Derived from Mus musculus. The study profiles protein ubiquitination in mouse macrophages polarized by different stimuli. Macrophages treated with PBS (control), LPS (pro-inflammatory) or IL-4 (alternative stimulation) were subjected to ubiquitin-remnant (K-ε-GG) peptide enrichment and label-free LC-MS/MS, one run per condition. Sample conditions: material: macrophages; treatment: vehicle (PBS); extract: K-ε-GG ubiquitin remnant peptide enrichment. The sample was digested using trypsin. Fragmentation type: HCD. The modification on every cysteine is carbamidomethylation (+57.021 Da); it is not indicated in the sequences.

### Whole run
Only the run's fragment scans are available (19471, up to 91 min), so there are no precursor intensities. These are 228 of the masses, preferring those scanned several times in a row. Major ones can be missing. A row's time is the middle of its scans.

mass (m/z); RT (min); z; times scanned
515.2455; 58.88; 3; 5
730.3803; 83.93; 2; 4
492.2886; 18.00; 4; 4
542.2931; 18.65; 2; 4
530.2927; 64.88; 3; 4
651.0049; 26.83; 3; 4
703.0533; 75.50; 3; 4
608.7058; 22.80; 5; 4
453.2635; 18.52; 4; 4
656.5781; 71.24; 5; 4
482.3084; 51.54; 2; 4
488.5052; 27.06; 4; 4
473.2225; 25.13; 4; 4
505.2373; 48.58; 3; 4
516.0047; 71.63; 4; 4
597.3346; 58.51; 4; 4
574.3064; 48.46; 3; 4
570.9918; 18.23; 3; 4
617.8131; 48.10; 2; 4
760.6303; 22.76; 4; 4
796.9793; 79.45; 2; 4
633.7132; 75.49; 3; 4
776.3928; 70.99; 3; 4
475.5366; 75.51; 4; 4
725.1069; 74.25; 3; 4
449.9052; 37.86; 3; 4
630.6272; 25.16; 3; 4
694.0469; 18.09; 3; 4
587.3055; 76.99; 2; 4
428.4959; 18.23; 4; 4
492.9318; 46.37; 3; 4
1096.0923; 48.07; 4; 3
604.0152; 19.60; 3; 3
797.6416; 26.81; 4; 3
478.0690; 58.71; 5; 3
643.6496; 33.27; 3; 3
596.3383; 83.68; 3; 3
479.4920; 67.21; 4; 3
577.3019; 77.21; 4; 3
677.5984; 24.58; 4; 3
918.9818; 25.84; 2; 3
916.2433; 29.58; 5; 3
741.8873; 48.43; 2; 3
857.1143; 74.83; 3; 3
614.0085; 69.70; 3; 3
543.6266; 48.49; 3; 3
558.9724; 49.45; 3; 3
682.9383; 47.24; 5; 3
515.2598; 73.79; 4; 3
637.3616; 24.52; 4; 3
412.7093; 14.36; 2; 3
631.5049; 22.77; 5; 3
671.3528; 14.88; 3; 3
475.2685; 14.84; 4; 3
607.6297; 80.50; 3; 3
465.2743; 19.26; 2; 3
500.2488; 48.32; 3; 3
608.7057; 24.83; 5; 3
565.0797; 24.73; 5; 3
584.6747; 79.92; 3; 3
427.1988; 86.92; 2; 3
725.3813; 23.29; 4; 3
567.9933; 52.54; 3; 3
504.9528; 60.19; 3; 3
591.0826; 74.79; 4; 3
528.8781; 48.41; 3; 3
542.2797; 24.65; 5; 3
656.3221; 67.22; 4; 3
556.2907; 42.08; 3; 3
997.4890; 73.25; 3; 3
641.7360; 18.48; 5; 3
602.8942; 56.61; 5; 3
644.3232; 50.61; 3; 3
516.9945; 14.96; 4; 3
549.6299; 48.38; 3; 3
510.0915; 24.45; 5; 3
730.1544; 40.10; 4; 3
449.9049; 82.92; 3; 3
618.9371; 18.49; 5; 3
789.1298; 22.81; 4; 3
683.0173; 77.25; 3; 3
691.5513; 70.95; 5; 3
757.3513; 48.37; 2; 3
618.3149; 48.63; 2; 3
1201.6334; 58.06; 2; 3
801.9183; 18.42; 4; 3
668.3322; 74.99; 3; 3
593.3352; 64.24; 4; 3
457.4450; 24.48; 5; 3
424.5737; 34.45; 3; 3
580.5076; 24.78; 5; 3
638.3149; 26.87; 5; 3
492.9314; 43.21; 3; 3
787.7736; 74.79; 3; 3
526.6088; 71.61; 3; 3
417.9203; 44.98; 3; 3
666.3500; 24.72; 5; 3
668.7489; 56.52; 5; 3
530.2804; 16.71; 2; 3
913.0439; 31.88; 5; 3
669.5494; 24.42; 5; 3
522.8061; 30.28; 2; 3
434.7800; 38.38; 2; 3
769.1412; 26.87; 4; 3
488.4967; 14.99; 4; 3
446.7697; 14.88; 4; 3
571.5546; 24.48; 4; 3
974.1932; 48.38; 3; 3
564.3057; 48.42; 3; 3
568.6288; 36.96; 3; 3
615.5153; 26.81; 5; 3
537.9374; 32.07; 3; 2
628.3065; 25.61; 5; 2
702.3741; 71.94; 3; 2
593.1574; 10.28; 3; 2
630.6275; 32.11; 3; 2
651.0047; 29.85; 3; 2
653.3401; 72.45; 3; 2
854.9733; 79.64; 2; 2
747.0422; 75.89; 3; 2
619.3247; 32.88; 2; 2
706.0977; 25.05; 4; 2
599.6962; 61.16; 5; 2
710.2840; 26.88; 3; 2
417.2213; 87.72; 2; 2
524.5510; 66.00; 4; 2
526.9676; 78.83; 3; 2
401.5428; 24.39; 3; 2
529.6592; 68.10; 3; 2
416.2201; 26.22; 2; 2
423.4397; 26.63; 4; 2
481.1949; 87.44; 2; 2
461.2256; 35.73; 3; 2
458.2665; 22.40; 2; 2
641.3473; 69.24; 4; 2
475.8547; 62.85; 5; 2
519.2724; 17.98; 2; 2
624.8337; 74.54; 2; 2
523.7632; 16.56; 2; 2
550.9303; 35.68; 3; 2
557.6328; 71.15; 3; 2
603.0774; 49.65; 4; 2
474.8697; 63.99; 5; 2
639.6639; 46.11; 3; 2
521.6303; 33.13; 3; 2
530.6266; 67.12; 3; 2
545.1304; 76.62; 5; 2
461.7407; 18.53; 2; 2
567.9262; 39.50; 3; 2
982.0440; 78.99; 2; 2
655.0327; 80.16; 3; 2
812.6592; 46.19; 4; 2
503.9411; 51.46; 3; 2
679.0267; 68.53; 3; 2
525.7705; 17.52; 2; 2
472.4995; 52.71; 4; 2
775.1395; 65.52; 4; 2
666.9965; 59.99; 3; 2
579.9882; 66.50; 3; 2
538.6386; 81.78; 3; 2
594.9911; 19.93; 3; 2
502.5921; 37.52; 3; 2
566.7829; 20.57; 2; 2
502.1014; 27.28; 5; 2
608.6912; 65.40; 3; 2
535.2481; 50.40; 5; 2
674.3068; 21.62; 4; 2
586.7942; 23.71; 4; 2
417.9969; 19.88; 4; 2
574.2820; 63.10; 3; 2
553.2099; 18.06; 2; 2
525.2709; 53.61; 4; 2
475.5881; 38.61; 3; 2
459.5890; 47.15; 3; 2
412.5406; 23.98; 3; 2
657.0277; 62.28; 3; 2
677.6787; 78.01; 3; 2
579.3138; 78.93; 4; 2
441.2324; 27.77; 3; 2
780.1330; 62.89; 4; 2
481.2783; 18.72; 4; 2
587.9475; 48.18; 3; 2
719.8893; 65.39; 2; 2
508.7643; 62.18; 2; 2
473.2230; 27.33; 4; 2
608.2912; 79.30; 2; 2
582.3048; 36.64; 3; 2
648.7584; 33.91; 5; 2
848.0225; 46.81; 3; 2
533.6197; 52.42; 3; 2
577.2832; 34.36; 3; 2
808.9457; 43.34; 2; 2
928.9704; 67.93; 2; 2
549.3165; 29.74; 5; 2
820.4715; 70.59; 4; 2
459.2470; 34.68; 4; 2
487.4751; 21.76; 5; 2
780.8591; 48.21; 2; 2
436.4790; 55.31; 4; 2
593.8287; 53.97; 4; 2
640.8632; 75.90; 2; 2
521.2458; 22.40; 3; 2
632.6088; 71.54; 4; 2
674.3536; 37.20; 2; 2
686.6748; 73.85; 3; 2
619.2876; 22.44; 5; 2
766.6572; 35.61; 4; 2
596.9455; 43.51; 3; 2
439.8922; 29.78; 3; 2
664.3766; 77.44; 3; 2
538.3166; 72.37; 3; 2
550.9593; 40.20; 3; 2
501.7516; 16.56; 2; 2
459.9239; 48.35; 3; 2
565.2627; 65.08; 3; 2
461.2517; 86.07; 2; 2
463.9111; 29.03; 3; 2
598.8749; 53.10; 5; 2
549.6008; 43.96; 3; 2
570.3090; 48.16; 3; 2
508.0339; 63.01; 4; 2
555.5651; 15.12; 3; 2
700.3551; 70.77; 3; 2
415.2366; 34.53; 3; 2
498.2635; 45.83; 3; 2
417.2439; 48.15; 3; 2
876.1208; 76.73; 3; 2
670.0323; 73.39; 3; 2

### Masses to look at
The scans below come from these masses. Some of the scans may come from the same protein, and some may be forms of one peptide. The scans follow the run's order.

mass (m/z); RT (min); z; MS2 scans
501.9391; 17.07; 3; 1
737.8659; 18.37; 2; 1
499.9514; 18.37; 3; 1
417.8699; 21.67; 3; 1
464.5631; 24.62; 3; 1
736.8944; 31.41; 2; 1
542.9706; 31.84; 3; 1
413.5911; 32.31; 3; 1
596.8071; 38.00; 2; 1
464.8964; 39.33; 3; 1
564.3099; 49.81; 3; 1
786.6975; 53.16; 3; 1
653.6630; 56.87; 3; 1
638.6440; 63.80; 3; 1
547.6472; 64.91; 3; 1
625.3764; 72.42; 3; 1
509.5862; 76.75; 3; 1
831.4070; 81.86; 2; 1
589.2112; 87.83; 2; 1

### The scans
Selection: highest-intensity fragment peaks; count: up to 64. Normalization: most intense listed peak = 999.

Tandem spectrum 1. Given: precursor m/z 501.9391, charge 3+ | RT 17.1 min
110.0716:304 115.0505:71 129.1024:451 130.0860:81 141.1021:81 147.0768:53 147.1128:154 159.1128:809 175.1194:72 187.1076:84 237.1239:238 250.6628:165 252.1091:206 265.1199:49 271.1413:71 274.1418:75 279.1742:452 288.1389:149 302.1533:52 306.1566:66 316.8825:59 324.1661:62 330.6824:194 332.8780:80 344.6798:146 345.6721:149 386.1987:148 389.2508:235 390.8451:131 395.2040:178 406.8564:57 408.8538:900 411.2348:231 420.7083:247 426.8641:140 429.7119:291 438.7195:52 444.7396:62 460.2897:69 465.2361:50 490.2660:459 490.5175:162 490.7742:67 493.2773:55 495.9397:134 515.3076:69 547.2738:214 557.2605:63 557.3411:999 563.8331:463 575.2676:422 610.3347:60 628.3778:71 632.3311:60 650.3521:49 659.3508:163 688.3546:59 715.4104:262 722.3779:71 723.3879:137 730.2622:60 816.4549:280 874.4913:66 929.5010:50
Best candidate: SVHNHLTSAPAK(+114.04)K
How sure: 0.99
Protein: Ubinuclein-2 (Ubn2, Q80WC1)
Annotated peaks:
* 147.1128 = y1
* 389.2508 = y2
* 460.2897 = y3
* 557.3411 = y4
* 279.1742 = y4²⁺
* 628.3778 = y5
* 715.4104 = y6
* 816.4549 = y7
* 659.3508 = y11²⁺
* 187.1076 = b2
* 324.1661 = b3
* 575.2676 = b5
* 288.1389 = b5²⁺
* 688.3546 = b6
* 344.6798 = b6²⁺
* 395.2040 = b7²⁺
* 438.7195 = b8²⁺
* 129.1024 = y1-H2O
* 130.0860 = y1-NH3
* 650.3521 = y11-H2O²⁺
* 306.1566 = b3-H2O
* 557.2605 = b5-H2O
* 386.1987 = b7-H2O²⁺
* 429.7119 = b8-H2O²⁺
* 465.2361 = b9-H2O²⁺
* 159.1128 = a2
* 547.2738 = a5
* 495.9397 = precursor-H2O³⁺
* 252.1091 = int HN
* 411.2348 = int PAK(+114.04)
* 110.0716 = H immonium

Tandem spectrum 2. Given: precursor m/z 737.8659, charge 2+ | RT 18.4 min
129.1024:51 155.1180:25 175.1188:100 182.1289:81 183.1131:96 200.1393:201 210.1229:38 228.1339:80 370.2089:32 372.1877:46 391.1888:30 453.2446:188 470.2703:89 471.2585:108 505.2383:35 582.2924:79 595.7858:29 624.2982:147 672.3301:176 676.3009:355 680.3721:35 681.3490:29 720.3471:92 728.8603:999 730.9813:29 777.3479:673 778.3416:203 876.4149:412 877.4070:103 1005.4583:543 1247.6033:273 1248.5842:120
Best candidate: QVK(+114.04)EVTGNNSER
How sure: 0.99
Protein: FERM domain-containing protein 8 (Frmd8, Q3UFK8)
Annotated peaks:
* 175.1188 = y1
* 391.1888 = y3
* 505.2383 = y4
* 676.3009 = y6
* 777.3479 = y7
* 876.4149 = y8
* 1005.4583 = y9
* 1247.6033 = y10
* 624.2982 = y10²⁺
* 228.1339 = b2
* 470.2703 = b3
* 210.1229 = b2-H2O
* 453.2446 = b3-NH3
* 582.2924 = b4-NH3
* 680.3721 = b5-H2O
* 681.3490 = b5-NH3
* 200.1393 = a2
* 728.8603 = precursor-H2O²⁺
* 372.1877 = int K(+114.04)E
* 471.2585 = int VK(+114.04)E

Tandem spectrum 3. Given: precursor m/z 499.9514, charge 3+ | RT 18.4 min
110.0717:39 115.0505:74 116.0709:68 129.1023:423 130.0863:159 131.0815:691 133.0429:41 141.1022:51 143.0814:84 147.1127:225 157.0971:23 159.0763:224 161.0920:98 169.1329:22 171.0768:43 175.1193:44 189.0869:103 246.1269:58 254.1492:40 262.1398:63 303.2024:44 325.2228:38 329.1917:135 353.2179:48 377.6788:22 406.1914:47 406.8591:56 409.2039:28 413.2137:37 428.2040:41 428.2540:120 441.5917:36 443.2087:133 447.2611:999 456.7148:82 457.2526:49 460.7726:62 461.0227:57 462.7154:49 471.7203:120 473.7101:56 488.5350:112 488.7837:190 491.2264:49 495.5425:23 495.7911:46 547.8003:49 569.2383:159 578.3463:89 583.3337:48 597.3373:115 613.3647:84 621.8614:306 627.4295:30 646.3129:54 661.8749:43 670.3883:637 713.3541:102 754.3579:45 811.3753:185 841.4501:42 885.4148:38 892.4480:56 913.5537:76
Best candidate: SAPSK(+114.04)SQAKPVGVK
How sure: 0.95
Protein: Activator of 90 kDa heat shock protein ATPase homolog 1 (Ahsa1, Q8BK64)
Annotated peaks:
* 147.1127 = y1
* 303.2024 = y3
* 913.5537 = y9
* 578.3463 = y10²⁺
* 621.8614 = y11²⁺
* 670.3883 = y12²⁺
* 447.2611 = y12³⁺
* 159.0763 = b2
* 129.1023 = y1-H2O
* 130.0863 = y1-NH3
* 661.8749 = y12-NH3²⁺
* 131.0815 = a2
* 254.1492 = int PVG
* 325.2228 = int KPV
* 353.2179 = int PVGV
* 713.3541 = int PSK(+114.04)SQA

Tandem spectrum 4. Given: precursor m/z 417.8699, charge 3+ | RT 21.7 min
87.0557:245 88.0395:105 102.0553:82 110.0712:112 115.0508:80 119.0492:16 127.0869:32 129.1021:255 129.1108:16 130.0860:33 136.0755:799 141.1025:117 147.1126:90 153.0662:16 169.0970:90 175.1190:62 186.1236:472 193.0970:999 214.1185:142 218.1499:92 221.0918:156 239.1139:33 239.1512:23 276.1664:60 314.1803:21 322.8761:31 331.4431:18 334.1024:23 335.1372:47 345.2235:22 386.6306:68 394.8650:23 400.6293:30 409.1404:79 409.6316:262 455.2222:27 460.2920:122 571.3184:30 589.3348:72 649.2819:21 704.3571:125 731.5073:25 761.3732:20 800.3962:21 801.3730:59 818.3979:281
Best candidate: GYNVNDEK(+114.04)AK
How sure: 0.99
Protein: Brain acid soluble protein 1 (Basp1, Q91XV3)
Annotated peaks:
* 147.1126 = y1
* 218.1499 = y2
* 460.2920 = y3
* 589.3348 = y4
* 704.3571 = y5
* 818.3979 = y6
* 221.0918 = b2
* 335.1372 = b3
* 129.1021 = y1-H2O
* 130.0860 = y1-NH3
* 571.3184 = y4-H2O
* 800.3962 = y6-H2O
* 801.3730 = y6-NH3
* 193.0970 = a2
* 186.1236 = int NV-CO
* 214.1185 = int NV
* 314.1803 = int K(+114.04)A
* 87.0557 = N immonium
* 88.0395 = D immonium
* 102.0553 = E immonium
* 136.0755 = Y immonium

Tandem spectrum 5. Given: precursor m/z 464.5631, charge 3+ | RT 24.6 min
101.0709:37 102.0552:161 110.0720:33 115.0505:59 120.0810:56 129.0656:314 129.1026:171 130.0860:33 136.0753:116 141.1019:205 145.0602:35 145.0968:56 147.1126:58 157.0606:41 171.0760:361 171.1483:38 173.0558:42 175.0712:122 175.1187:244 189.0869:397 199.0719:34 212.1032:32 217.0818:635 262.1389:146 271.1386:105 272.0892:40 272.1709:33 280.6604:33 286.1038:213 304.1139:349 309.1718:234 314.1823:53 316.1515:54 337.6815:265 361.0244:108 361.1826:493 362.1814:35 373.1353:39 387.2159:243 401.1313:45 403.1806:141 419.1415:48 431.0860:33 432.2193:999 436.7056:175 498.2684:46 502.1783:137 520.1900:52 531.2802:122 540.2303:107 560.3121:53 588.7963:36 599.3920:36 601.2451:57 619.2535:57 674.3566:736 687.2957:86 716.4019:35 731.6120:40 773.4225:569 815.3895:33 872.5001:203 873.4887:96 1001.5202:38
Best candidate: TDSSEVVK(+114.04)AGER
How sure: 0.99
Protein: E3 ubiquitin-protein ligase UHRF2 (Uhrf2, Q7TMI3)
Annotated peaks:
* 175.1187 = y1
* 361.1826 = y3
* 432.2193 = y4
* 674.3566 = y5
* 337.6815 = y5²⁺
* 773.4225 = y6
* 387.2159 = y6²⁺
* 872.5001 = y7
* 217.0818 = b2
* 304.1139 = b3
* 520.1900 = b5
* 619.2535 = b6
* 199.0719 = b2-H2O
* 286.1038 = b3-H2O
* 373.1353 = b4-H2O
* 502.1783 = b5-H2O
* 601.2451 = b6-H2O
* 189.0869 = a2
* 101.0709 = int AG-CO
* 129.0656 = int AG
* 157.0606 = int SS-H2O
* 175.0712 = int SS
* 314.1823 = int K(+114.04)A
* 316.1515 = int SEV
* 403.1806 = int SSEV
* 419.1415 = int DSSE
* 102.0552 = E immonium

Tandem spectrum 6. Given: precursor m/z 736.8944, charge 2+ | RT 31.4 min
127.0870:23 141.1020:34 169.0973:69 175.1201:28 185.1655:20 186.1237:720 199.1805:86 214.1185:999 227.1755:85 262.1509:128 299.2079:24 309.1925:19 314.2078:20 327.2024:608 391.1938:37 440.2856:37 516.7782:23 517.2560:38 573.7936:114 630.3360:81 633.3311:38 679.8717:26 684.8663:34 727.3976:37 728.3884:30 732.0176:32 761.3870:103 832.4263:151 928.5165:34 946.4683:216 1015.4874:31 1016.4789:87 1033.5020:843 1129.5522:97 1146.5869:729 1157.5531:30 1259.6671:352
Best candidate: VNDLRK(+114.04)ELESR
How sure: 0.80
Lower-ranked matches: VNLDRK(+114.04)ELESR (0.15)
These differ by one swap of neighbours.
Protein: Cell division cycle and apoptosis regulator protein 1 (Ccar1, Q8CH18), if the peptide is right
Annotated peaks (top candidate):
* 175.1201 = y1
* 262.1509 = y2
* 391.1938 = y3
* 1259.6671 = y9
* 630.3360 = y9²⁺
* 214.1185 = b2
* 186.1237 = a2
* 728.3884 = precursor-NH3²⁺

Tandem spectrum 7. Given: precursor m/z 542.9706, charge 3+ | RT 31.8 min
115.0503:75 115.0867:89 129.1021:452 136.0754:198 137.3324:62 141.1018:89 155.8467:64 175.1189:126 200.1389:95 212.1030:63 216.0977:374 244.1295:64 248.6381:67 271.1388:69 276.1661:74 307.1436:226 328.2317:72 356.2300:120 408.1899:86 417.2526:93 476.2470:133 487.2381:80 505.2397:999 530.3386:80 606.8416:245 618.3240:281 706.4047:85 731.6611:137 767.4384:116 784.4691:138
Best candidate: SQAKPVGVK(+114.04)IPTCK
How sure: 0.99
Protein: Activator of 90 kDa heat shock protein ATPase homolog 1 (Ahsa1, Q8BK64)
Annotated peaks:
* 307.1436 = y2
* 408.1899 = y3
* 505.2397 = y4
* 618.3240 = y5
* 606.8416 = y10²⁺
* 706.4047 = y12²⁺
* 216.0977 = b2
* 767.4384 = b8
* 129.1021 = y1-H2O
* 487.2381 = y4-H2O
* 200.1389 = int AK
* 328.2317 = int K(+114.04)I-CO
* 356.2300 = int K(+114.04)I

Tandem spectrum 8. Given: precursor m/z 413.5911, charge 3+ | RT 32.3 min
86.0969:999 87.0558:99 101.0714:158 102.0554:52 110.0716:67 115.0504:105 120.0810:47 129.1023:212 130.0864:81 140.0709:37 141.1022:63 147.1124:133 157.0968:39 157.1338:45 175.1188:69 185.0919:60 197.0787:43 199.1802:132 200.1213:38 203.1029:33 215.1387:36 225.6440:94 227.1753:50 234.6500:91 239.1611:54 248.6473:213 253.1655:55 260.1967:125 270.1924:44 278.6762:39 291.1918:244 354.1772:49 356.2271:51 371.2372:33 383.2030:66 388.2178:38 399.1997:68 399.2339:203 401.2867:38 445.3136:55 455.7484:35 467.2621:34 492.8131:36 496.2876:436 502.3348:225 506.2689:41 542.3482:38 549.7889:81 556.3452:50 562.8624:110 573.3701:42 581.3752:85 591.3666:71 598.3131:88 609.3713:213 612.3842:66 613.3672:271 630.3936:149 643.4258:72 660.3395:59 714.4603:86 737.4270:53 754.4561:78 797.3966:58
Best candidate: LREPLQK(+114.04)LK
How sure: 0.99
Protein: Ubinuclein-2 (Ubn2, Q80WC1)
Annotated peaks:
* 147.1124 = y1
* 260.1967 = y2
* 502.3348 = y3
* 630.3936 = y4
* 270.1924 = b2
* 399.2339 = b3
* 200.1213 = b3²⁺
* 496.2876 = b4
* 248.6473 = b4²⁺
* 609.3713 = b5
* 737.4270 = b6
* 129.1023 = y1-H2O
* 130.0864 = y1-NH3
* 612.3842 = y4-H2O
* 613.3672 = y4-NH3
* 253.1655 = b2-NH3
* 591.3666 = b5-H2O
* 371.2372 = a3
* 581.3752 = a5
* 356.2271 = int K(+114.04)L
* 383.2030 = int REP
* 86.0969 = L/I immonium
* 101.0714 = Q immonium
* 102.0554 = E immonium

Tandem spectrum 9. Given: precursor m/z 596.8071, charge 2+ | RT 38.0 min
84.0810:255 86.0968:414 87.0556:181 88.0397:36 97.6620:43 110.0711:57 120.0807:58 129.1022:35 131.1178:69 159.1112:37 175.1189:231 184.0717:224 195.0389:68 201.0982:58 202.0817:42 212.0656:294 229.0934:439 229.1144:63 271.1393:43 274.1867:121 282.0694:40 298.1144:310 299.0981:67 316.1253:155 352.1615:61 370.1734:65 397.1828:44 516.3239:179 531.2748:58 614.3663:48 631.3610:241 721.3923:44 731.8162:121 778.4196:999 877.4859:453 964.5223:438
Best candidate: NNSVFDK(+114.04)VR
How sure: 0.99
Protein: NEDD4-like E3 ubiquitin-protein ligase WWP1 (Wwp1, Q8BZZ3)
Annotated peaks:
* 175.1189 = y1
* 274.1867 = y2
* 516.3239 = y3
* 778.4196 = y5
* 877.4859 = y6
* 964.5223 = y7
* 229.0934 = b2
* 316.1253 = b3
* 531.2748 = y8-NH3²⁺
* 212.0656 = b2-NH3
* 298.1144 = b3-H2O
* 299.0981 = b3-NH3
* 397.1828 = b4-H2O
* 87.0556 = a1
* 201.0982 = a2
* 184.0717 = int NS-H2O
* 202.0817 = int NS
* 88.0397 = D immonium
* 120.0807 = F immonium

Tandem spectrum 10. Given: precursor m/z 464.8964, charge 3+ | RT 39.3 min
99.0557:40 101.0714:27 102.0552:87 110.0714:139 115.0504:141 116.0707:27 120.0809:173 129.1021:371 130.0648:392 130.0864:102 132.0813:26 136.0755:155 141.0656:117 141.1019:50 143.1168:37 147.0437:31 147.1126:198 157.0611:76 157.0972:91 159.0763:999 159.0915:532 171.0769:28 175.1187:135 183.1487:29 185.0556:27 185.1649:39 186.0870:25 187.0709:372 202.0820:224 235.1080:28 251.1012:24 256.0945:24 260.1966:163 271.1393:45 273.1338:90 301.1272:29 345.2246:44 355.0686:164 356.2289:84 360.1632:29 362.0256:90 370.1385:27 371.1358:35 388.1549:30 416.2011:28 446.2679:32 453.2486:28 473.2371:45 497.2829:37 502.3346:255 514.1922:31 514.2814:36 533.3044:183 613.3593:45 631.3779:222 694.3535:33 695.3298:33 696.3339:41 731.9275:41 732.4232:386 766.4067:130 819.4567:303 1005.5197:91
Best candidate: DASNWSTEK(+114.04)LK
How sure: 0.99
Protein: Activator of 90 kDa heat shock protein ATPase homolog 1 (Ahsa1, Q8BK64)
Annotated peaks:
* 147.1126 = y1
* 260.1966 = y2
* 502.3346 = y3
* 631.3779 = y4
* 732.4232 = y5
* 819.4567 = y6
* 187.0709 = b2
* 129.1021 = y1-H2O
* 130.0864 = y1-NH3
* 256.0945 = b3-H2O
* 370.1385 = b4-H2O
* 159.0763 = a2
* 202.0820 = int SN
* 273.1338 = int NW-CO
* 301.1272 = int NW
* 356.2289 = int K(+114.04)L
* 473.2371 = int TEK(+114.04)
* 102.0552 = E immonium
* 159.0915 = W immonium

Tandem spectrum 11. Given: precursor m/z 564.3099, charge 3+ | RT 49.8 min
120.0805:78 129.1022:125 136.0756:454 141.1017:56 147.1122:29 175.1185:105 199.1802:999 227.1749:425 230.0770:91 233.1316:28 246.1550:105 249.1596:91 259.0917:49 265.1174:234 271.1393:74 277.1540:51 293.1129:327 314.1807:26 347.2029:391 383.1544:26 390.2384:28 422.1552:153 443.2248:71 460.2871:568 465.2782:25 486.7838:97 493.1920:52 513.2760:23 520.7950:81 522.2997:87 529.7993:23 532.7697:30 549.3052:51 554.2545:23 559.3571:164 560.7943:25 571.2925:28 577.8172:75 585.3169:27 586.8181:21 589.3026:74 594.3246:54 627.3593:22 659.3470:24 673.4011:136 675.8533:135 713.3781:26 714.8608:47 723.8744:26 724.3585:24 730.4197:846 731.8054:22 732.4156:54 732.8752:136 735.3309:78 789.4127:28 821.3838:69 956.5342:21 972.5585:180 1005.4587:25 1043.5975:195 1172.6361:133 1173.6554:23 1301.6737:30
Best candidate: LLYEEAK(+114.04)GNVLTAR
How sure: 0.99
Protein: FERM domain-containing protein 8 (Frmd8, Q3UFK8)
Annotated peaks:
* 175.1185 = y1
* 246.1550 = y2
* 347.2029 = y3
* 460.2871 = y4
* 559.3571 = y5
* 673.4011 = y6
* 730.4197 = y7
* 972.5585 = y8
* 486.7838 = y8²⁺
* 1043.5975 = y9
* 522.2997 = y9²⁺
* 1172.6361 = y10
* 586.8181 = y10²⁺
* 1301.6737 = y11
* 732.8752 = y12²⁺
* 789.4127 = y13²⁺
* 227.1749 = b2
* 390.2384 = b3
* 577.8172 = y10-H2O²⁺
* 723.8744 = y12-H2O²⁺
* 724.3585 = y12-NH3²⁺
* 199.1802 = a2
* 249.1596 = int LY-CO
* 259.0917 = int EE
* 265.1174 = int YE-CO
* 271.1393 = int GNV
* 277.1540 = int LY
* 293.1129 = int YE
* 314.1807 = int AK(+114.04)
* 422.1552 = int YEE
* 443.2248 = int EAK(+114.04)
* 493.1920 = int YEEA
* 513.2760 = int K(+114.04)GNV
* 136.0756 = Y immonium

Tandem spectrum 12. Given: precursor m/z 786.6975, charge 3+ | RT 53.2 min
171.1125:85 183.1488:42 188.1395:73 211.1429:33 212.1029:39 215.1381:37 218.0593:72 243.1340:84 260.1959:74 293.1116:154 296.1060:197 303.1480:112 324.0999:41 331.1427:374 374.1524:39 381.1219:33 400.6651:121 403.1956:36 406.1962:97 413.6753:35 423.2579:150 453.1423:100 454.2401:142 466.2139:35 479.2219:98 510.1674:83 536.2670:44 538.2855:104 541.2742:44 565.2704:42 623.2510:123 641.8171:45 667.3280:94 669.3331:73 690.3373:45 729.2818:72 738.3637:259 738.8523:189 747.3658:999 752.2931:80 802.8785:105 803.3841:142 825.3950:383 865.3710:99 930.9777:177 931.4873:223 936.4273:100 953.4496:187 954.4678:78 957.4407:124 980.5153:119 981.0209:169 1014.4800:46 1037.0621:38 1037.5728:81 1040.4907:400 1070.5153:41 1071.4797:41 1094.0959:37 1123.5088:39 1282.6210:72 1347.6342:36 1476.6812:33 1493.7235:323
Best candidate: LGCYELEPNK(+114.04)SQSAEDYLK
How sure: 0.90
Protein: Ubinuclein-2 (Ubn2, Q80WC1)
Annotated peaks:
* 260.1959 = y2
* 423.2579 = y3
* 538.2855 = y4
* 667.3280 = y5
* 738.3637 = y6
* 825.3950 = y7
* 953.4496 = y8
* 1040.4907 = y9
* 1282.6210 = y10
* 641.8171 = y10²⁺
* 1493.7235 = y12
* 747.3658 = y12²⁺
* 1014.4800 = y16²⁺
* 171.1125 = b2
* 331.1427 = b3
* 623.2510 = b5
* 865.3710 = b7
* 936.4273 = y8-NH3
* 1476.6812 = y12-NH3
* 738.8523 = y12-NH3²⁺
* 802.8785 = y13-H2O²⁺
* 303.1480 = a3
* 212.1029 = int PN
* 215.1381 = int EL-CO
* 218.0593 = int GC
* 243.1340 = int EL
* 293.1116 = int YE
* 296.1060 = int CY-CO
* 324.0999 = int CY
* 381.1219 = int GCY
* 406.1962 = int YEL
* 453.1423 = int CYE
* 454.2401 = int PNK(+114.04)
* 510.1674 = int GCYE
* 541.2742 = int PNK(+114.04)S
* 669.3331 = int PNK(+114.04)SQ
* 803.3841 = y13-H2O²⁺+i

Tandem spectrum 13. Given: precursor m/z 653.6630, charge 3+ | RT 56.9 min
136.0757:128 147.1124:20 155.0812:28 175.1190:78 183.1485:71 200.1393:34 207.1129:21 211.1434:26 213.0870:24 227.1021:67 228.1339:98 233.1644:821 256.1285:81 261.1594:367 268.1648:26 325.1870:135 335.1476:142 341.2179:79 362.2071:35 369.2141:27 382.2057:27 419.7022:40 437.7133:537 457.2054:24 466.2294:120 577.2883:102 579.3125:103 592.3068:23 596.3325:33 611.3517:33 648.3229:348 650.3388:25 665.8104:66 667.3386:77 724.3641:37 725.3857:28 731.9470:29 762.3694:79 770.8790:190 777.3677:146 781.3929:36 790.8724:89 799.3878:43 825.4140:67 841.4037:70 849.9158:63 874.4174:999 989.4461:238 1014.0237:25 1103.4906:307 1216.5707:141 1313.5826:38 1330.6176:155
Best candidate: FLTGPLNLNDPEAK(+114.04)CR
How sure: 0.99
Protein: Vacuolar fusion protein CCZ1 homolog (Ccz1, Q8C1Y8)
Annotated peaks:
* 175.1190 = y1
* 335.1476 = y2
* 577.2883 = y3
* 648.3229 = y4
* 777.3677 = y5
* 874.4174 = y6
* 437.7133 = y6²⁺
* 989.4461 = y7
* 1103.4906 = y8
* 1216.5707 = y9
* 1330.6176 = y10
* 665.8104 = y10²⁺
* 770.8790 = y12²⁺
* 799.3878 = y13²⁺
* 849.9158 = y14²⁺
* 261.1594 = b2
* 362.2071 = b3
* 1313.5826 = y10-NH3
* 762.3694 = y12-NH3²⁺
* 790.8724 = y13-NH3²⁺
* 841.4037 = y14-NH3²⁺
* 611.3517 = b6-H2O
* 233.1644 = a2
* 155.0812 = int GP
* 183.1485 = int PL-CO
* 200.1393 = int LN-CO
* 211.1434 = int PL
* 213.0870 = int DP
* 227.1021 = int PE
* 228.1339 = int LN
* 256.1285 = int TGP
* 268.1648 = int GPL
* 325.1870 = int PLN
* 341.2179 = int LNL
* 369.2141 = int LTGP
* 382.2057 = int GPLN
* 457.2054 = int NLND
* 667.3386 = int PLNLND

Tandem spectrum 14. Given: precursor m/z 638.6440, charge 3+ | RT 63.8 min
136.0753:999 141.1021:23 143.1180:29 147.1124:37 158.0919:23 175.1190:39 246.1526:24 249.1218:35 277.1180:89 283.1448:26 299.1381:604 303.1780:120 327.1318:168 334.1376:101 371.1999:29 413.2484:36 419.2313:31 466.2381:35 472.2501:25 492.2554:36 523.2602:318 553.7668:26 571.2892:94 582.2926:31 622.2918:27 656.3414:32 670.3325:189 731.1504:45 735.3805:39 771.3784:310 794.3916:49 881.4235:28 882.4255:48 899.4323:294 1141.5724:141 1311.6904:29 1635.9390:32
Best candidate: YYFEGIK(+114.04)QTFGYGAR
How sure: 0.99
Protein: Activator of 90 kDa heat shock protein ATPase homolog 1 (Ahsa1, Q8BK64)
Annotated peaks:
* 175.1190 = y1
* 246.1526 = y2
* 303.1780 = y3
* 466.2381 = y4
* 523.2602 = y5
* 670.3325 = y6
* 771.3784 = y7
* 899.4323 = y8
* 1141.5724 = y9
* 571.2892 = y9²⁺
* 1311.6904 = y11
* 656.3414 = y11²⁺
* 794.3916 = y13²⁺
* 327.1318 = b2
* 158.0919 = y1-NH3
* 881.4235 = y8-H2O
* 882.4255 = y8-NH3
* 299.1381 = a2
* 249.1218 = int TF
* 277.1180 = int FE
* 334.1376 = int FEG
* 371.1999 = int K(+114.04)Q
* 413.2484 = int GIK(+114.04)
* 472.2501 = int K(+114.04)QT
* 136.0753 = Y immonium

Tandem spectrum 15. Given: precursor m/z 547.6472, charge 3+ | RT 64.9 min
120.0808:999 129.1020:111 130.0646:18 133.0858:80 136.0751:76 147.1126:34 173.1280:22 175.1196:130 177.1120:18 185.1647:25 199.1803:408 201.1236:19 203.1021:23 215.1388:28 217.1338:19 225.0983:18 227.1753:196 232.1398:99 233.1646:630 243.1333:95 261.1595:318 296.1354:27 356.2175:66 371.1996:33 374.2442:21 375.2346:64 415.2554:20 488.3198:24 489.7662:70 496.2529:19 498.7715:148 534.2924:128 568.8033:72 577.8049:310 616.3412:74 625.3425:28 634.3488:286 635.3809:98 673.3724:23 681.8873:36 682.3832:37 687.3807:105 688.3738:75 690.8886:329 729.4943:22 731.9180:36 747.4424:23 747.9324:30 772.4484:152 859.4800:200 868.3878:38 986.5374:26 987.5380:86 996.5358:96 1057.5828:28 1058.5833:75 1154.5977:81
Best candidate: FLLLSAHSHFISLR
How sure: 0.99
Protein: AT-rich interactive domain-containing protein 2 (Arid2, E9Q7E2)
Annotated peaks:
* 175.1196 = y1
* 375.2346 = y3
* 488.3198 = y4
* 635.3809 = y5
* 772.4484 = y6
* 859.4800 = y7
* 996.5358 = y8
* 498.7715 = y8²⁺
* 534.2924 = y9²⁺
* 1154.5977 = y10
* 577.8049 = y10²⁺
* 634.3488 = y11²⁺
* 690.8886 = y12²⁺
* 747.4424 = y13²⁺
* 261.1595 = b2
* 374.2442 = b3
* 489.7662 = y8-H2O²⁺
* 568.8033 = y10-H2O²⁺
* 625.3425 = y11-H2O²⁺
* 681.8873 = y12-H2O²⁺
* 682.3832 = y12-NH3²⁺
* 233.1646 = a2
* 173.1280 = int LS-CO
* 199.1803 = int LL-CO
* 201.1236 = int LS
* 225.0983 = int HS
* 227.1753 = int LL
* 296.1354 = int SAH
* 120.0808 = F immonium

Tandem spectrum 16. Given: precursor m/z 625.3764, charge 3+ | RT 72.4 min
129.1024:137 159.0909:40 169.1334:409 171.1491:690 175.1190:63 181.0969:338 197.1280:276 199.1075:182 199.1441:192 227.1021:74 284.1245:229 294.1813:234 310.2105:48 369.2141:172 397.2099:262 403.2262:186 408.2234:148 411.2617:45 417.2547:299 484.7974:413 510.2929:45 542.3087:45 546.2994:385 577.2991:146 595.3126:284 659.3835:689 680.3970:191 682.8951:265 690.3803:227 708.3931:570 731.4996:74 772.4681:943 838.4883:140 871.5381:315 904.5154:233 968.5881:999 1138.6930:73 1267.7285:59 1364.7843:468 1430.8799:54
Best candidate: VVPTLPEGLPVLLEK(+114.04)R
How sure: 0.99
Protein: Ubinuclein-2 (Ubn2, Q80WC1)
Annotated peaks:
* 175.1190 = y1
* 417.2547 = y2
* 546.2994 = y3
* 659.3835 = y4
* 772.4681 = y5
* 871.5381 = y6
* 968.5881 = y7
* 484.7974 = y7²⁺
* 1138.6930 = y9
* 1267.7285 = y10
* 1364.7843 = y11
* 682.8951 = y11²⁺
* 838.4883 = y14²⁺
* 199.1441 = b2
* 171.1491 = a2
* 169.1334 = int VP-CO
* 181.0969 = int PT-H2O
* 197.1280 = int VP
* 199.1075 = int PT
* 227.1021 = int PE
* 284.1245 = int PEG
* 310.2105 = int LPV
* 397.2099 = int LPEG
* 411.2617 = int VPTL
* 595.3126 = int PTLPEG

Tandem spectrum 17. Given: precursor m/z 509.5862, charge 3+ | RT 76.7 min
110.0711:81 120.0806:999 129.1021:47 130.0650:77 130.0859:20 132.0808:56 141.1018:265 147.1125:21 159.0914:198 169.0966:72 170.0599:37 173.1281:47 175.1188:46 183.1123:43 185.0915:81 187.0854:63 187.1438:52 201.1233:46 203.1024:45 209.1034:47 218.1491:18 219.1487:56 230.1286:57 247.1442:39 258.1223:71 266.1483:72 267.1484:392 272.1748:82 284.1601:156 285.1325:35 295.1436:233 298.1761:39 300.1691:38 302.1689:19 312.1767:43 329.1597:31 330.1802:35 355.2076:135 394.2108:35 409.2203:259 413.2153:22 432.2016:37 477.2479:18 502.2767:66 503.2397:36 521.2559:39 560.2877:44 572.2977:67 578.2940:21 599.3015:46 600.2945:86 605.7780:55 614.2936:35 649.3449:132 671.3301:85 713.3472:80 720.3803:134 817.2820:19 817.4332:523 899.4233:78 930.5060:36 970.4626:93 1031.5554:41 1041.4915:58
Best candidate: LWWAAWNTWHR
How sure: 0.98
Protein: Isoform 2 of Protein MON2 homolog (Mon2, Q80TL7-2) (or a close relative)
Annotated peaks:
* 175.1188 = y1
* 312.1767 = y2
* 599.3015 = y4
* 713.3472 = y5
* 899.4233 = y6
* 970.4626 = y7
* 1041.4915 = y8
* 521.2559 = y8²⁺
* 614.2936 = y9²⁺
* 300.1691 = b2
* 605.7780 = y9-NH3²⁺
* 272.1748 = a2
* 110.0711 = H immonium
* 159.0914 = W immonium
Likely also present: FFVTTLPAFFHAK, charge 3, m/z 509.28; its peaks: y1 147.1125, y2 218.1491, b2 295.1436, y3 355.2076, b3 394.2108, y4 502.2767, y5 649.3449, y6 720.3803, y7 817.4332

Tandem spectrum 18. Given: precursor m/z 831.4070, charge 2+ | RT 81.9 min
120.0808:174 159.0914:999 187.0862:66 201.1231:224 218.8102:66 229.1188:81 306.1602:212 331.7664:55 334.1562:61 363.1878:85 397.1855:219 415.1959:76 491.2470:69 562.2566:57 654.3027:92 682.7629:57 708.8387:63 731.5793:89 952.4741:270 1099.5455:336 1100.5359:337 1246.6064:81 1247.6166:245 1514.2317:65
Best candidate: unknown

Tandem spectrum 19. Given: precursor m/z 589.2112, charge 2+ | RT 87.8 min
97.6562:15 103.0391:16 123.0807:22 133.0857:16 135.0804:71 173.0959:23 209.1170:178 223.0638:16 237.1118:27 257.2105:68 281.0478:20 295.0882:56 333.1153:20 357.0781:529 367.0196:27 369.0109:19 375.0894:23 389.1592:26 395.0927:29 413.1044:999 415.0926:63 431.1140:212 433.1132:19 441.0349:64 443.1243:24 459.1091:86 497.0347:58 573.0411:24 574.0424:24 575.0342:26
Best candidate: unassigned

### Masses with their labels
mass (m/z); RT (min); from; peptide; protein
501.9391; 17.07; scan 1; SVHNHLTSAPAK(+114.04)K; Ubn2
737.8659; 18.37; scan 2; QVK(+114.04)EVTGNNSER; Frmd8
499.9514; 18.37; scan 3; SAPSK(+114.04)SQAKPVGVK; Ahsa1
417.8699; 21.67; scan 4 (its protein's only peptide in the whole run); GYNVNDEK(+114.04)AK; Basp1 (rests on one peptide)
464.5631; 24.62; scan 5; TDSSEVVK(+114.04)AGER; Uhrf2
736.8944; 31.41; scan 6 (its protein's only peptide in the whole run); VNDLRK(+114.04)ELESR (uncertain); Ccar1, if the peptide is right (rests on one peptide)
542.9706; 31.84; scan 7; SQAKPVGVK(+114.04)IPTCK; Ahsa1
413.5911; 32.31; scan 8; LREPLQK(+114.04)LK; Ubn2
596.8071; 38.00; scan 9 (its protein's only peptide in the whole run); NNSVFDK(+114.04)VR; Wwp1 (rests on one peptide)
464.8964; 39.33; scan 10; DASNWSTEK(+114.04)LK; Ahsa1
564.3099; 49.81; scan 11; LLYEEAK(+114.04)GNVLTAR; Frmd8
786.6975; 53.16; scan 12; LGCYELEPNK(+114.04)SQSAEDYLK; Ubn2
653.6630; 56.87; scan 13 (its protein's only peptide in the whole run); FLTGPLNLNDPEAK(+114.04)CR; Ccz1 (rests on one peptide)
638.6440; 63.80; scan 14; YYFEGIK(+114.04)QTFGYGAR; Ahsa1
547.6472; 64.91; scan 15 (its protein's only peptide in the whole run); FLLLSAHSHFISLR; Arid2 (rests on one peptide)
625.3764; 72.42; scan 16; VVPTLPEGLPVLLEK(+114.04)R; Ubn2
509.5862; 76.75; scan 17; LWWAAWNTWHR; Mon2 (or a close relative)
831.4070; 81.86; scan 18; unlabelled; -
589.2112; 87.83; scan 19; unlabelled; -

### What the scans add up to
- Scans 1, 8, 12 and 16: 4 peptides of Ubinuclein-2 (Ubn2, Q80WC1). These scans cover residues 430-445, 522-530, 607-625 and 652-664 of its 1314 residues.
- Scans 2 and 11: 2 peptides of FERM domain-containing protein 8 (Frmd8, Q3UFK8). These scans cover residues 147-160 and 236-247 of its 466 residues.
- Scans 3, 7, 10 and 14: 4 peptides of Activator of 90 kDa heat shock protein ATPase homolog 1 (Ahsa1, Q8BK64). These scans cover residues 31-41, 190-208 and 322-336 of its 338 residues.